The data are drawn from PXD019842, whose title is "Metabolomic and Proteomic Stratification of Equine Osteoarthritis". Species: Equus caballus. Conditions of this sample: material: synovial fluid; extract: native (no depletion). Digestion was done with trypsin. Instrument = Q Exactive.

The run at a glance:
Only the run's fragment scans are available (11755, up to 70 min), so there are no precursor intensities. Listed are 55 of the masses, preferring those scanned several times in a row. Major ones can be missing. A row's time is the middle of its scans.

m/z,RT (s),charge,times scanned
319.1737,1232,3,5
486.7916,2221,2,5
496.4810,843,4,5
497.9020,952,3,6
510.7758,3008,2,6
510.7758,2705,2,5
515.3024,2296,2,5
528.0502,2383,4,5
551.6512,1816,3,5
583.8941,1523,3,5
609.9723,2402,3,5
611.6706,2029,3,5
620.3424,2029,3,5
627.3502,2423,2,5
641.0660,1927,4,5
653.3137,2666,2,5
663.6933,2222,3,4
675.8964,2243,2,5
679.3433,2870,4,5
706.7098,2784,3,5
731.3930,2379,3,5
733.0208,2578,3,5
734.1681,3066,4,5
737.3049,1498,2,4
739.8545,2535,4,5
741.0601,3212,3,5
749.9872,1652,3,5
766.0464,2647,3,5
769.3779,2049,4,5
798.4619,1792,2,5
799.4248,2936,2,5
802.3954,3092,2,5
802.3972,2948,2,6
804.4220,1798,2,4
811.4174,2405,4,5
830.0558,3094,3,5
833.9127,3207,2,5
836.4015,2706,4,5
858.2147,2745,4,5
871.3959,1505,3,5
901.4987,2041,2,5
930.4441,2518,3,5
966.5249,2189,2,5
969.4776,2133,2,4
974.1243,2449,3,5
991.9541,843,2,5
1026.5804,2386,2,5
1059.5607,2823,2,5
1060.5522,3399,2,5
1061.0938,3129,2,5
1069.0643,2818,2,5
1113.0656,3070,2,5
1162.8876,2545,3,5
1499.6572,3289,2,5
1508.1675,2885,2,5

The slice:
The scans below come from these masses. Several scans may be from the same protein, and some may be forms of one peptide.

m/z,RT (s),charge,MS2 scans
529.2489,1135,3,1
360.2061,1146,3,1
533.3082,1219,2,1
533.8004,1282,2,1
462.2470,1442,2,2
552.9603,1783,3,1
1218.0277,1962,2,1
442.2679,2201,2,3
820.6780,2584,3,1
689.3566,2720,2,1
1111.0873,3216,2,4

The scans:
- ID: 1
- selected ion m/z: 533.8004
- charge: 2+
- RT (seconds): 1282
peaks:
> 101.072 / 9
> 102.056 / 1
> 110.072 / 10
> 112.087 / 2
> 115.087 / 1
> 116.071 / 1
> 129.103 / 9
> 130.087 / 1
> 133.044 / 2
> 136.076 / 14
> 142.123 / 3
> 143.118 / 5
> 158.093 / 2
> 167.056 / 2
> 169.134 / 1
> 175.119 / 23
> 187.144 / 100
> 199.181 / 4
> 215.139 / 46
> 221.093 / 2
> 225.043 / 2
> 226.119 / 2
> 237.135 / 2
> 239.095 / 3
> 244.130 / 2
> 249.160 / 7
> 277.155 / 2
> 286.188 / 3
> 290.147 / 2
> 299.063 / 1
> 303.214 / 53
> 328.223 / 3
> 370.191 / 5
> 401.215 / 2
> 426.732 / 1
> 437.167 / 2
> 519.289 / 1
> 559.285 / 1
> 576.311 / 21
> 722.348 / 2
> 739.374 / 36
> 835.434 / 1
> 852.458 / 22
Fragment assignments: {"112.09": "imm(R-NH3)", "136.08": "imm(Y)", "158.09": "y1-NH3", "175.12": "y1", "187.14": "a2", "215.14": "b2", "221.09": "internal-YG", "244.13": "internal-N[Deamidated]K", "249.16": "internal-IY-CO", "277.16": "internal-IY", "286.19": "y2-NH3", "303.21": "y2", "328.22": "b3", "370.19": "y6^2", "401.22": "y3-NH3", "426.73": "y7^2", "437.17": "internal-YGTN[Deamidated]", "519.29": "y4", "559.29": "y5-NH3", "576.31": "y5", "722.35": "y6-NH3", "739.37": "y6", "835.43": "y7-NH3", "852.46": "y7"}
Suggested sequence: TLIYGTN[Deamidated]KR
ID confidence: confident
Source protein: a variant or close relative of Immmunoglobulin lambda light chain variable region (IGL, A0A0A1E6K4)

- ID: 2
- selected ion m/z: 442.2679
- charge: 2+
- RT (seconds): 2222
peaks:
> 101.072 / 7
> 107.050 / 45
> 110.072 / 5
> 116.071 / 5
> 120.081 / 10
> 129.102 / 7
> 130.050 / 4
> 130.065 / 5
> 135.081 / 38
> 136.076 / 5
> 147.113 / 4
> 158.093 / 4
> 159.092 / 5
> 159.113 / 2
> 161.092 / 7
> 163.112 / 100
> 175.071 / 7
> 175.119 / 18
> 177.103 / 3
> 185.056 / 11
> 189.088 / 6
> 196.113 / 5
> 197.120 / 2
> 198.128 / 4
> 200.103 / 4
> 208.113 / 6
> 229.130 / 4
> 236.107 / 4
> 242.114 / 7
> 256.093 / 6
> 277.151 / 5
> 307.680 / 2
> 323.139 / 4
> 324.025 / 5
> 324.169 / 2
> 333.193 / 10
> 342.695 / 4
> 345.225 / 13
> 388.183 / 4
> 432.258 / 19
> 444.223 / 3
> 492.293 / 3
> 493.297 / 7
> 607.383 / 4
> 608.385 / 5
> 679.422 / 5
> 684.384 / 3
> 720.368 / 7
Fragment assignments: none
Suggested sequence: not identified

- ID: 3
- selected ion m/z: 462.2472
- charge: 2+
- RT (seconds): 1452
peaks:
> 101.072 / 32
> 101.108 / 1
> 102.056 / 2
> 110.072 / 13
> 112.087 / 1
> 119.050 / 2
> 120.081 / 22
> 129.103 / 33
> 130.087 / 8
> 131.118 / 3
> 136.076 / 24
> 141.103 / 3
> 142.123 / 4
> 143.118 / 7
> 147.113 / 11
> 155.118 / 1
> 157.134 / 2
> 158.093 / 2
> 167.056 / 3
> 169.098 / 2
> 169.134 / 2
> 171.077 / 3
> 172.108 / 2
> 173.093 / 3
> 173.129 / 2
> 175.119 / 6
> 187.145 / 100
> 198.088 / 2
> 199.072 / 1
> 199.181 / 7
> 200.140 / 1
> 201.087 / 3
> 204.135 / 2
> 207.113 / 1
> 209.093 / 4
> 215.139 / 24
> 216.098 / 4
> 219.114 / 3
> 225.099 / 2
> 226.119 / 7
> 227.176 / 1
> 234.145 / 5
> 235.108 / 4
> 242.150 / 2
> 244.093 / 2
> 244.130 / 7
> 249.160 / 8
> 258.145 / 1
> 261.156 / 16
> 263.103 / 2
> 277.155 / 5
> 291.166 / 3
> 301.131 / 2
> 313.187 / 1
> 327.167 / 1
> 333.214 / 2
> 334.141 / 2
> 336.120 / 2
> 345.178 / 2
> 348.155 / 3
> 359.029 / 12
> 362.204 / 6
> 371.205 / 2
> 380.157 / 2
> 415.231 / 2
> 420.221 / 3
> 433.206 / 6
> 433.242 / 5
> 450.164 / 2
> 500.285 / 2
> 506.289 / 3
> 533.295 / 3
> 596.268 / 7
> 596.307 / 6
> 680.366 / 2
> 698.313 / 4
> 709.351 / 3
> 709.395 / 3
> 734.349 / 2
Fragment assignments: {"101.11": "imm(K)", "129.10": "y1-H2O", "130.09": "y1-NH3", "136.08": "imm(Y)", "147.11": "y1", "187.15": "a2", "199.18": "internal-LI-CO", "215.14": "b2", "227.18": "internal-LI", "244.13": "y2-NH3", "249.16": "internal-IY-CO", "261.16": "y2", "277.16": "internal-IY", "336.12": "internal-YGD", "433.21": "y4", "450.16": "internal-YGDN", "596.27": "y5", "709.35": "y6"}
Suggested sequence: TLIYGDNK
ID confidence: likely
Source protein: Immmunoglobulin lambda light chain variable region (IGL, A0A0A1E6K4) (or a close relative), if the peptide is right

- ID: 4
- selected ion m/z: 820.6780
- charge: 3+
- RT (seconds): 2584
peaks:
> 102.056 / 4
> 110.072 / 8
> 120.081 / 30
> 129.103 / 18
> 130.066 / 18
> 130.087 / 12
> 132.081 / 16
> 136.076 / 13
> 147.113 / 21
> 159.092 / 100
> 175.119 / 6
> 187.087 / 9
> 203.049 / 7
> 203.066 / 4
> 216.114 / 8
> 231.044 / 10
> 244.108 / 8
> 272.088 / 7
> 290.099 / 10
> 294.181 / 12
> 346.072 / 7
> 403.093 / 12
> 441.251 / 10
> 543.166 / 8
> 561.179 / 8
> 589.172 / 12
Fragment assignments: {"102.06": "imm(E)", "110.07": "imm(H)", "120.08": "imm(F)", "129.10": "y1-H2O", "130.09": "y1-NH3", "147.11": "y1", "159.09": "imm(W)", "203.05": "a2", "203.07": "internal-SD", "216.11": "internal-GW-CO", "231.04": "b2", "244.11": "internal-GW", "272.09": "internal-SSD-H2O", "290.10": "internal-SSD", "294.18": "y2", "346.07": "b3", "403.09": "b4", "441.25": "y3", "561.18": "a5", "589.17": "b5"}
Suggested sequence: C[Pyro-carbamidomethyl]SDGWSSDATTLDEHGAM[Oxidation]VFFK
ID confidence: unlikely
Lower-ranked matches: C[Pyro-carbamidomethyl]SDGW[Oxidation]SSDATTLDEHGAMVFFK [unlikely]
Positional isomers that this scan does not fully resolve.
Source protein: Hemopexin (HPX, F6X1I8), if the peptide is right

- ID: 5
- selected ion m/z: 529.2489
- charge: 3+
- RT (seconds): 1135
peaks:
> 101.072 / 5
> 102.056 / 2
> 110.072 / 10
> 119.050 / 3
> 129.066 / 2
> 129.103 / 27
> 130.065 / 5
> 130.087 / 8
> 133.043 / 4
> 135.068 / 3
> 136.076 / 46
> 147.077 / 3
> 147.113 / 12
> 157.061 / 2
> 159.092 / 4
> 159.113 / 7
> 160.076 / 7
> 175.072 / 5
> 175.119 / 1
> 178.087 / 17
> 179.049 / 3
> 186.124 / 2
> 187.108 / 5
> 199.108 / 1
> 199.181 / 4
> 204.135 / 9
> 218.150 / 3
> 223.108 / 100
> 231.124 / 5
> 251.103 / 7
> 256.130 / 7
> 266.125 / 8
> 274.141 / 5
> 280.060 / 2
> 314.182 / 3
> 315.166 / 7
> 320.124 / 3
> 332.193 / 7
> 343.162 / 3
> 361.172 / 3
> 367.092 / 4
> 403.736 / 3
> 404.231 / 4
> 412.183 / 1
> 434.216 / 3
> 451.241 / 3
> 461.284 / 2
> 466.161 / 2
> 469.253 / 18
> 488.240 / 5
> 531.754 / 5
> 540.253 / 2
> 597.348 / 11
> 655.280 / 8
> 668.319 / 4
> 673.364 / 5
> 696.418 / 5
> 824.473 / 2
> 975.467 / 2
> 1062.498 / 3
Fragment assignments: {"101.07": "imm(Q)", "110.07": "imm(H)", "129.10": "y1-H2O", "130.09": "y1-NH3", "136.08": "imm(Y)", "147.08": "internal-SS-CO", "147.11": "y1", "157.06": "internal-SS-H2O", "175.07": "internal-SS", "186.12": "y2-H2O", "187.11": "y2-NH3", "204.14": "y2", "223.11": "a2", "251.10": "b2", "256.13": "internal-SSV-H2O", "266.13": "internal-HQ", "274.14": "internal-SSV", "280.06": "internal-C[Trioxidation]Q", "314.18": "y3-H2O", "315.17": "y3-NH3", "320.12": "b3-H2O", "332.19": "y3", "361.17": "internal-SSVS", "367.09": "internal-SC[Trioxidation]Q", "404.23": "y7-NH3^2", "451.24": "y4-H2O", "466.16": "internal-VSC[Trioxidation]Q", "469.25": "y4", "488.24": "y8^2", "531.75": "y9^2", "597.35": "y5", "668.32": "y12^2", "696.42": "y6", "824.47": "y7", "975.47": "y8", "1062.50": "y9"}
Suggested sequence: SYSSVSC[Trioxidation]QVKHQGK
ID confidence: probable
Source protein: Immmunoglobulin lambda light chain variable region (IGL, A0A0A1E6K4)

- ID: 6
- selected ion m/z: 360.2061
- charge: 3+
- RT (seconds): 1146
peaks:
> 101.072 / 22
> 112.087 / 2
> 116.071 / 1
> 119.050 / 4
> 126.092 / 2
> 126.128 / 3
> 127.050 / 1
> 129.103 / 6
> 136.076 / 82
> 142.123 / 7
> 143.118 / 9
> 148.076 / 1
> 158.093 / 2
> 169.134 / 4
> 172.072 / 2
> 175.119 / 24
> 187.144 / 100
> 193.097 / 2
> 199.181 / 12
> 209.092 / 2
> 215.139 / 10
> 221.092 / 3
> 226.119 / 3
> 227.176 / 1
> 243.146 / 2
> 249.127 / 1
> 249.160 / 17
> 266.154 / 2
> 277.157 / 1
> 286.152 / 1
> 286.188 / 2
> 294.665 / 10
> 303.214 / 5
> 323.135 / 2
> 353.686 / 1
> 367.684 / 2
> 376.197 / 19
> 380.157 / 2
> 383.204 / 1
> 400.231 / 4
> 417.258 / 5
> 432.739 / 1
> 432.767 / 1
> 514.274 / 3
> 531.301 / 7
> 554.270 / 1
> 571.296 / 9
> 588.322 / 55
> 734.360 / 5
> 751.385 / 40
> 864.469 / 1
Fragment assignments: {"112.09": "imm(R-NH3)", "136.08": "imm(Y)", "158.09": "y1-NH3", "172.07": "internal-GN", "175.12": "y1", "187.14": "a2", "193.10": "internal-YG-CO", "199.18": "internal-LI-CO", "215.14": "b2", "221.09": "internal-YG", "227.18": "internal-LI", "243.15": "internal-NK", "249.16": "internal-IY-CO", "266.15": "y4^2", "277.16": "internal-IY", "286.15": "y5-NH3^2", "286.19": "y2-NH3", "294.67": "y5^2", "303.21": "y2", "367.68": "y6-NH3^2", "376.20": "y6^2", "400.23": "y3-NH3", "417.26": "y3", "432.74": "y7^2", "514.27": "y4-NH3", "531.30": "y4", "571.30": "y5-NH3", "588.32": "y5", "734.36": "y6-NH3", "751.39": "y6", "864.47": "y7"}
Suggested sequence: TLIYGNNKR
ID confidence: confident
Source protein: Immmunoglobulin lambda light chain variable region (IGL, A0A0A1E6K4)

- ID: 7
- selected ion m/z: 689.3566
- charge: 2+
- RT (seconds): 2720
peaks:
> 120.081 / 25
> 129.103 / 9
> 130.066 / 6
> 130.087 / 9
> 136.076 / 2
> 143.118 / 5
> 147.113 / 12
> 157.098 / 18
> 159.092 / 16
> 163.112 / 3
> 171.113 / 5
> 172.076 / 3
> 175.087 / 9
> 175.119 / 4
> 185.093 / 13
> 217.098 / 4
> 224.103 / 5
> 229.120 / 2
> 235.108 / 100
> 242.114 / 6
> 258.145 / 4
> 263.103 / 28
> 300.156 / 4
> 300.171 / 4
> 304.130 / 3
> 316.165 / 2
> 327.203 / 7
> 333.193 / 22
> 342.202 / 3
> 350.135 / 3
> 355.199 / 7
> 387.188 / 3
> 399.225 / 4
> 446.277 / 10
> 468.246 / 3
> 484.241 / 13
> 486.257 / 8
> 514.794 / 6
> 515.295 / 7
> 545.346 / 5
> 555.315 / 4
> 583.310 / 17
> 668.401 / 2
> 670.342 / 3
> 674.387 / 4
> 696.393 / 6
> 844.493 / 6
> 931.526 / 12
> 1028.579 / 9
Fragment assignments: {"120.08": "imm(F)", "129.10": "y1-H2O", "130.09": "y1-NH3", "143.12": "internal-GL-CO", "147.11": "y1", "157.10": "internal-SP-CO", "159.09": "imm(W)", "171.11": "internal-GL", "185.09": "internal-SP", "224.10": "internal-PSG-H2O", "229.12": "internal-EV", "235.11": "a2", "242.11": "internal-PSG", "258.15": "internal-SGL", "263.10": "b2", "300.16": "internal-GLE", "300.17": "internal-IW", "316.17": "y2-NH3", "333.19": "y2", "342.20": "internal-LEV", "350.14": "b3", "355.20": "internal-PSGL", "387.19": "internal-SGLE", "399.23": "internal-GLEV", "446.28": "y3", "484.24": "internal-PSGLE", "514.79": "y9^2", "515.30": "y9^2 iso1", "545.35": "y4", "583.31": "internal-PSGLEV", "674.39": "y5", "844.49": "y7", "931.53": "y8", "1028.58": "y9"}
Suggested sequence: DFSPSGLEVIWK
ID confidence: confident
Source protein: Immmunoglobulin lambda light chain variable region (IGL, A0A0A1E6K4)

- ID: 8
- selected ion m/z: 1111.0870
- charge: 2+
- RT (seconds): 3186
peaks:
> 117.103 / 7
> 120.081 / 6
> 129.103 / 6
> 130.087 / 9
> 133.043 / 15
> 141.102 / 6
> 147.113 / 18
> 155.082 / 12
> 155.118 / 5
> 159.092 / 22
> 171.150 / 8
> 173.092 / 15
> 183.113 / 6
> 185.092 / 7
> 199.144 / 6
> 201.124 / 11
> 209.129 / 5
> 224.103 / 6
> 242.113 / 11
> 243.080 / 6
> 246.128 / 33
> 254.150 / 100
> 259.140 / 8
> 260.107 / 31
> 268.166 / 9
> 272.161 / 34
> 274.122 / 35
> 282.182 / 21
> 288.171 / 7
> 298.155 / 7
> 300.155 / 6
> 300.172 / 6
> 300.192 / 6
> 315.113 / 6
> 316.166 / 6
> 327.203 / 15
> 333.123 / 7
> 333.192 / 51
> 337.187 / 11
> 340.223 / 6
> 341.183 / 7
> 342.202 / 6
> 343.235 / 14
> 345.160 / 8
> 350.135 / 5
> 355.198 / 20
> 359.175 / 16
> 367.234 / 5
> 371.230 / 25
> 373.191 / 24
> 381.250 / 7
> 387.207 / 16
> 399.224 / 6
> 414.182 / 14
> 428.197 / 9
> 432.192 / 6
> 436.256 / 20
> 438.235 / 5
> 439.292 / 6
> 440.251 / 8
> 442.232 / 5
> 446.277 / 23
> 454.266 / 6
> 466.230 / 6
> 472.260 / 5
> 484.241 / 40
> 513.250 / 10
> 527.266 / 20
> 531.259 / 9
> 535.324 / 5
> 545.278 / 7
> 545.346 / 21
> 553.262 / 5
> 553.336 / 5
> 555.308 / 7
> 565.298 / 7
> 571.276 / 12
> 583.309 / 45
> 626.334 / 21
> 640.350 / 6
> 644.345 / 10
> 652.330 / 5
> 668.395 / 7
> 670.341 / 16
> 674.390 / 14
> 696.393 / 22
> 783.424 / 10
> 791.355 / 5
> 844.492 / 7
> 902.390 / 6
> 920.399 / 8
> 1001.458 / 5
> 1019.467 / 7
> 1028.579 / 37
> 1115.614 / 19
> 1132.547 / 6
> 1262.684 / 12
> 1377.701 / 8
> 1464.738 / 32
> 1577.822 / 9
Compared with scan 7, this peptide measures about 843.46 Da heavier. The peaks in common include that scan's y1, y2, y3, y4, y5, y7 and y9.
Fragment assignments: {"120.08": "imm(F)", "129.10": "y1-H2O", "130.09": "y1-NH3", "133.04": "imm(C(cam))", "147.11": "y1", "155.08": "b2-H2O", "159.09": "imm(W)", "173.09": "b2", "224.10": "internal-PSG-H2O", "242.11": "internal-PSG", "254.15": "b3-H2O", "272.16": "b3", "282.18": "internal-TVV-H2O", "300.16": "internal-GLE", "300.19": "internal-TVV", "316.17": "y2-NH3", "333.19": "y2", "342.20": "internal-LEV", "343.24": "a4", "350.14": "internal-SDF", "355.20": "internal-PSGL", "359.18": "internal-VVC[Carbamidomethyl]", "371.23": "b4", "373.19": "internal-VC[Carbamidomethyl]L", "387.21": "internal-C[Carbamidomethyl]LI", "399.22": "internal-GLEV", "446.28": "y3", "472.26": "internal-VVC[Carbamidomethyl]L", "484.24": "internal-PSGLE", "513.25": "b5-H2O", "531.26": "b5", "545.35": "y4", "583.31": "internal-PSGLEV", "626.33": "b6-H2O", "644.35": "b6", "674.39": "y5", "844.49": "y7", "1028.58": "y9", "1115.61": "y10", "1262.68": "y11", "1377.70": "y12", "1464.74": "y13", "1577.82": "y14"}
Suggested sequence: ATVVC[Carbamidomethyl]LISDFSPSGLEVIWK
ID confidence: confident
Source protein: Immmunoglobulin lambda light chain variable region (IGL, A0A0A1E6K4)

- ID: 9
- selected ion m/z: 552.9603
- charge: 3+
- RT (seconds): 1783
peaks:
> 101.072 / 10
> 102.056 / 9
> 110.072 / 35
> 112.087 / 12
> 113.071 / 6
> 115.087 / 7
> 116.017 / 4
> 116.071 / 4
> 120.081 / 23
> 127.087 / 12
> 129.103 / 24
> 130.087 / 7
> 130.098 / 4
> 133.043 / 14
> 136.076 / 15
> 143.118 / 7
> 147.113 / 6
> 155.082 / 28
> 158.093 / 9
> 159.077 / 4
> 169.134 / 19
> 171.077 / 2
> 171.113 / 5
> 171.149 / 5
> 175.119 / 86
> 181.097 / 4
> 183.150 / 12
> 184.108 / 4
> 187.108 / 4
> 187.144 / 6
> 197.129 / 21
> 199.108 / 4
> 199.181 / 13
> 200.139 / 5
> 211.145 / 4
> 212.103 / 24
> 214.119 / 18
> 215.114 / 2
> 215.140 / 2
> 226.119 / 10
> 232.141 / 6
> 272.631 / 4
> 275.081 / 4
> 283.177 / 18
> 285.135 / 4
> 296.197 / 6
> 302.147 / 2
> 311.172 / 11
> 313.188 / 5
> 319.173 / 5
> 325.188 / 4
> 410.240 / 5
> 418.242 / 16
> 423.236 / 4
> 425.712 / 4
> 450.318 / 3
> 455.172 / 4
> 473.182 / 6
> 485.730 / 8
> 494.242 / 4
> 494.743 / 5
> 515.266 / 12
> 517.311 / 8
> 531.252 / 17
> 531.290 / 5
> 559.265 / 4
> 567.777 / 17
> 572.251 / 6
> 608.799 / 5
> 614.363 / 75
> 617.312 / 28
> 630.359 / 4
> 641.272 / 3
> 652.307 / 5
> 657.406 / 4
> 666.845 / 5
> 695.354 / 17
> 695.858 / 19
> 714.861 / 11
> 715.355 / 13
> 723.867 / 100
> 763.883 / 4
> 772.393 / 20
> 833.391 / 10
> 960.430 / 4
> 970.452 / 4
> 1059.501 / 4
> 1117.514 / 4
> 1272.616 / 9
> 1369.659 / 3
Fragment assignments: {"110.07": "imm(H)", "112.09": "imm(R-NH3)", "120.08": "imm(F)", "127.09": "internal-PG-CO", "136.08": "imm(Y)", "155.08": "internal-PG", "158.09": "y1-NH3", "175.12": "y1", "183.15": "a2", "211.15": "b2", "212.10": "internal-PGG", "214.12": "internal-GGV", "285.14": "internal-FH", "311.17": "internal-PGGV", "313.19": "internal-GGVV", "325.19": "b4", "410.24": "internal-PGGVV", "425.71": "y7^2", "485.73": "y8-NH3^2", "494.24": "y8^2", "515.27": "y14^3", "531.25": "y5", "559.27": "y9-NH3^2", "567.78": "y9^2", "608.80": "y10-NH3^2", "617.31": "y10^2", "666.85": "y11^2", "695.35": "y12^2", "695.86": "y12^2 iso1", "714.86": "y13-H2O^2", "715.36": "y13-NH3^2", "723.87": "y13^2", "763.88": "y14-NH3^2", "772.39": "y14^2", "833.39": "y7-NH3", "970.45": "y8-NH3", "1117.51": "y9-NH3"}
Suggested sequence: LPGGVVFHYRPGSDR
ID confidence: confident
Source protein: Aggrecan core protein (ACAN, F7C3C6)

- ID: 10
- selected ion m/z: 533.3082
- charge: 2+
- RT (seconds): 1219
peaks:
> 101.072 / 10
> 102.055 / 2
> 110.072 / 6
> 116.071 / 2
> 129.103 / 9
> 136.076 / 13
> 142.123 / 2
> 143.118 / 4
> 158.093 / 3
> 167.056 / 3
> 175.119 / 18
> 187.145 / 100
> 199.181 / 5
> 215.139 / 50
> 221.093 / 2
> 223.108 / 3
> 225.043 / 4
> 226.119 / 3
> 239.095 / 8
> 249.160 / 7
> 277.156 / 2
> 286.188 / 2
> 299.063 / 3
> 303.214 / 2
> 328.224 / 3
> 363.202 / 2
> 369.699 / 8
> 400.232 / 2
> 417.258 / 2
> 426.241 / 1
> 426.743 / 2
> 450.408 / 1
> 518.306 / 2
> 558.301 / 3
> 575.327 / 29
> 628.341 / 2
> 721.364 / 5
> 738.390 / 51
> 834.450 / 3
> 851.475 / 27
Compared with scan 1, this peptide measures about 0.98 Da lighter. The peaks in common include scan 1's b2, b3, y1 and y2. Shifted by that mass, divided by the ion's charge: scan 1's y4 to 518.31, y5 to 575.33, y6 to 738.39, y6^2 to 369.70, y7 to 851.48.
Fragment assignments: {"136.08": "imm(Y)", "158.09": "y1-NH3", "175.12": "y1", "187.15": "a2", "215.14": "b2", "221.09": "internal-YG", "249.16": "internal-IY-CO", "277.16": "internal-IY", "286.19": "y2-NH3", "303.21": "y2", "328.22": "b3", "369.70": "y6^2", "400.23": "y3-NH3", "417.26": "y3", "426.24": "y7^2", "518.31": "y4", "558.30": "y5-NH3", "575.33": "y5", "721.36": "y6-NH3", "738.39": "y6", "834.45": "y7-NH3", "851.48": "y7"}
Suggested sequence: TLIYGTNKR
ID confidence: probable
Lower-ranked matches: TLIYASNKR [unlikely]
Another sequence also explains some of the peaks.
Source protein: a variant or close relative of Immmunoglobulin lambda light chain variable region (IGL, A0A0A1E6K4)

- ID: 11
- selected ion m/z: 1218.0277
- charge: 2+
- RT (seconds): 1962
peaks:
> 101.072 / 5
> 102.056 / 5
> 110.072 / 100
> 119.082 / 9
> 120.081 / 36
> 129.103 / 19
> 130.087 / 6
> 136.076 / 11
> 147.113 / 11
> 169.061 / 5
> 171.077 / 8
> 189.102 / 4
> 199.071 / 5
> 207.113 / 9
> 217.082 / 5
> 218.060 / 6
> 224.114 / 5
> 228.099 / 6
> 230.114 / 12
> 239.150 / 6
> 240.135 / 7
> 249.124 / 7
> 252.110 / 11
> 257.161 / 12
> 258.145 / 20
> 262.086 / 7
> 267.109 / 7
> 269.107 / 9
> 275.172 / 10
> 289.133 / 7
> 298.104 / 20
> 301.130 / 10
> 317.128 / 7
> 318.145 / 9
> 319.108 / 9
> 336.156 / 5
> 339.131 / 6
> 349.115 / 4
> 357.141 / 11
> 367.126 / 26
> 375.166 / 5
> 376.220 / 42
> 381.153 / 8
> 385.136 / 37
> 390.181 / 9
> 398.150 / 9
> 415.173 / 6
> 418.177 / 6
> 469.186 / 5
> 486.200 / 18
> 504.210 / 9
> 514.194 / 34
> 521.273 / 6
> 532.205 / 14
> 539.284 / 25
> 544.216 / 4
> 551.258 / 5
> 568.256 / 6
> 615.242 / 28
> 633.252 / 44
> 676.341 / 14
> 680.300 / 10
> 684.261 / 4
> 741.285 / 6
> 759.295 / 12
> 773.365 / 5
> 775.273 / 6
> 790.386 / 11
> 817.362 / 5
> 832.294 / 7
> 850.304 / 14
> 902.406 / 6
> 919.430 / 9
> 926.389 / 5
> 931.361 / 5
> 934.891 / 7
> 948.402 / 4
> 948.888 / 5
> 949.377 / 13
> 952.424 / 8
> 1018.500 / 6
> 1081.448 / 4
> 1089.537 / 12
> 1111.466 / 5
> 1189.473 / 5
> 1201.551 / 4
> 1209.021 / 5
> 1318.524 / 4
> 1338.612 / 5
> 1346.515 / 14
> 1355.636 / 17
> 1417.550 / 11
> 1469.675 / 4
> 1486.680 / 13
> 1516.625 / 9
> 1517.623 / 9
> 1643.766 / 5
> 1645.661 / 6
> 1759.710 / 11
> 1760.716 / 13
Fragment assignments: {"102.06": "a1", "129.10": "y1-H2O", "130.09": "y1-NH3", "136.08": "imm(Y)", "147.11": "y1", "169.06": "b2-H2O", "486.20": "b5-H2O", "504.21": "b5", "551.26": "y4", "633.25": "y10^2", "1209.02": "parent-H2O^2"}
Suggested sequence: EGMVSIM[Oxidation]SYRN[Deamidated]ADYSYSMWK
ID confidence: possible
Lower-ranked matches: EGMVSIM[Oxidation]SYRNADYSYSMWK at M+1 [unlikely]
A deamidated peptide is hard to tell from a heavier isotope of the unmodified one.
Source protein: Complement C5 (C5, A0A9L0RMF3), if the peptide is right

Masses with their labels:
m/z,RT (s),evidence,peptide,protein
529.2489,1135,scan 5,SYSSVSC[Trioxidation]QVKHQGK,IGL
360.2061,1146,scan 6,TLIYGNNKR,IGL
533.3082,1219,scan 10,TLIYGTNKR,a variant or close relative of IGL
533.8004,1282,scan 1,TLIYGTN[Deamidated]KR,a variant or close relative of IGL
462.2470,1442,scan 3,TLIYGDNK (uncertain),"IGL (or a close relative), if the peptide is right"
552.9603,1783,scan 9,LPGGVVFHYRPGSDR,ACAN
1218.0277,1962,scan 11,EGMVSIM[Oxidation]SYRN[Deamidated]ADYSYSMWK (only a guess),"Complement C5 (A0A9L0RMF3), if the peptide is right"
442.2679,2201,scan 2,unknown,-
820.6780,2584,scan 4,C[Pyro-carbamidomethyl]SDGWSSDATTLDEHGAM[Oxidation]VFFK (only a guess),"HPX, if the peptide is right"
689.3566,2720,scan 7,DFSPSGLEVIWK,IGL
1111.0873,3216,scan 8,ATVVC[Carbamidomethyl]LISDFSPSGLEVIWK,IGL

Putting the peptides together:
- Scans 1, 5, 6, 7, 8 and 10: 5 peptides of Immmunoglobulin lambda light chain variable region (IGL, A0A0A1E6K4) or of its close relatives. Scan 3 may belong here too.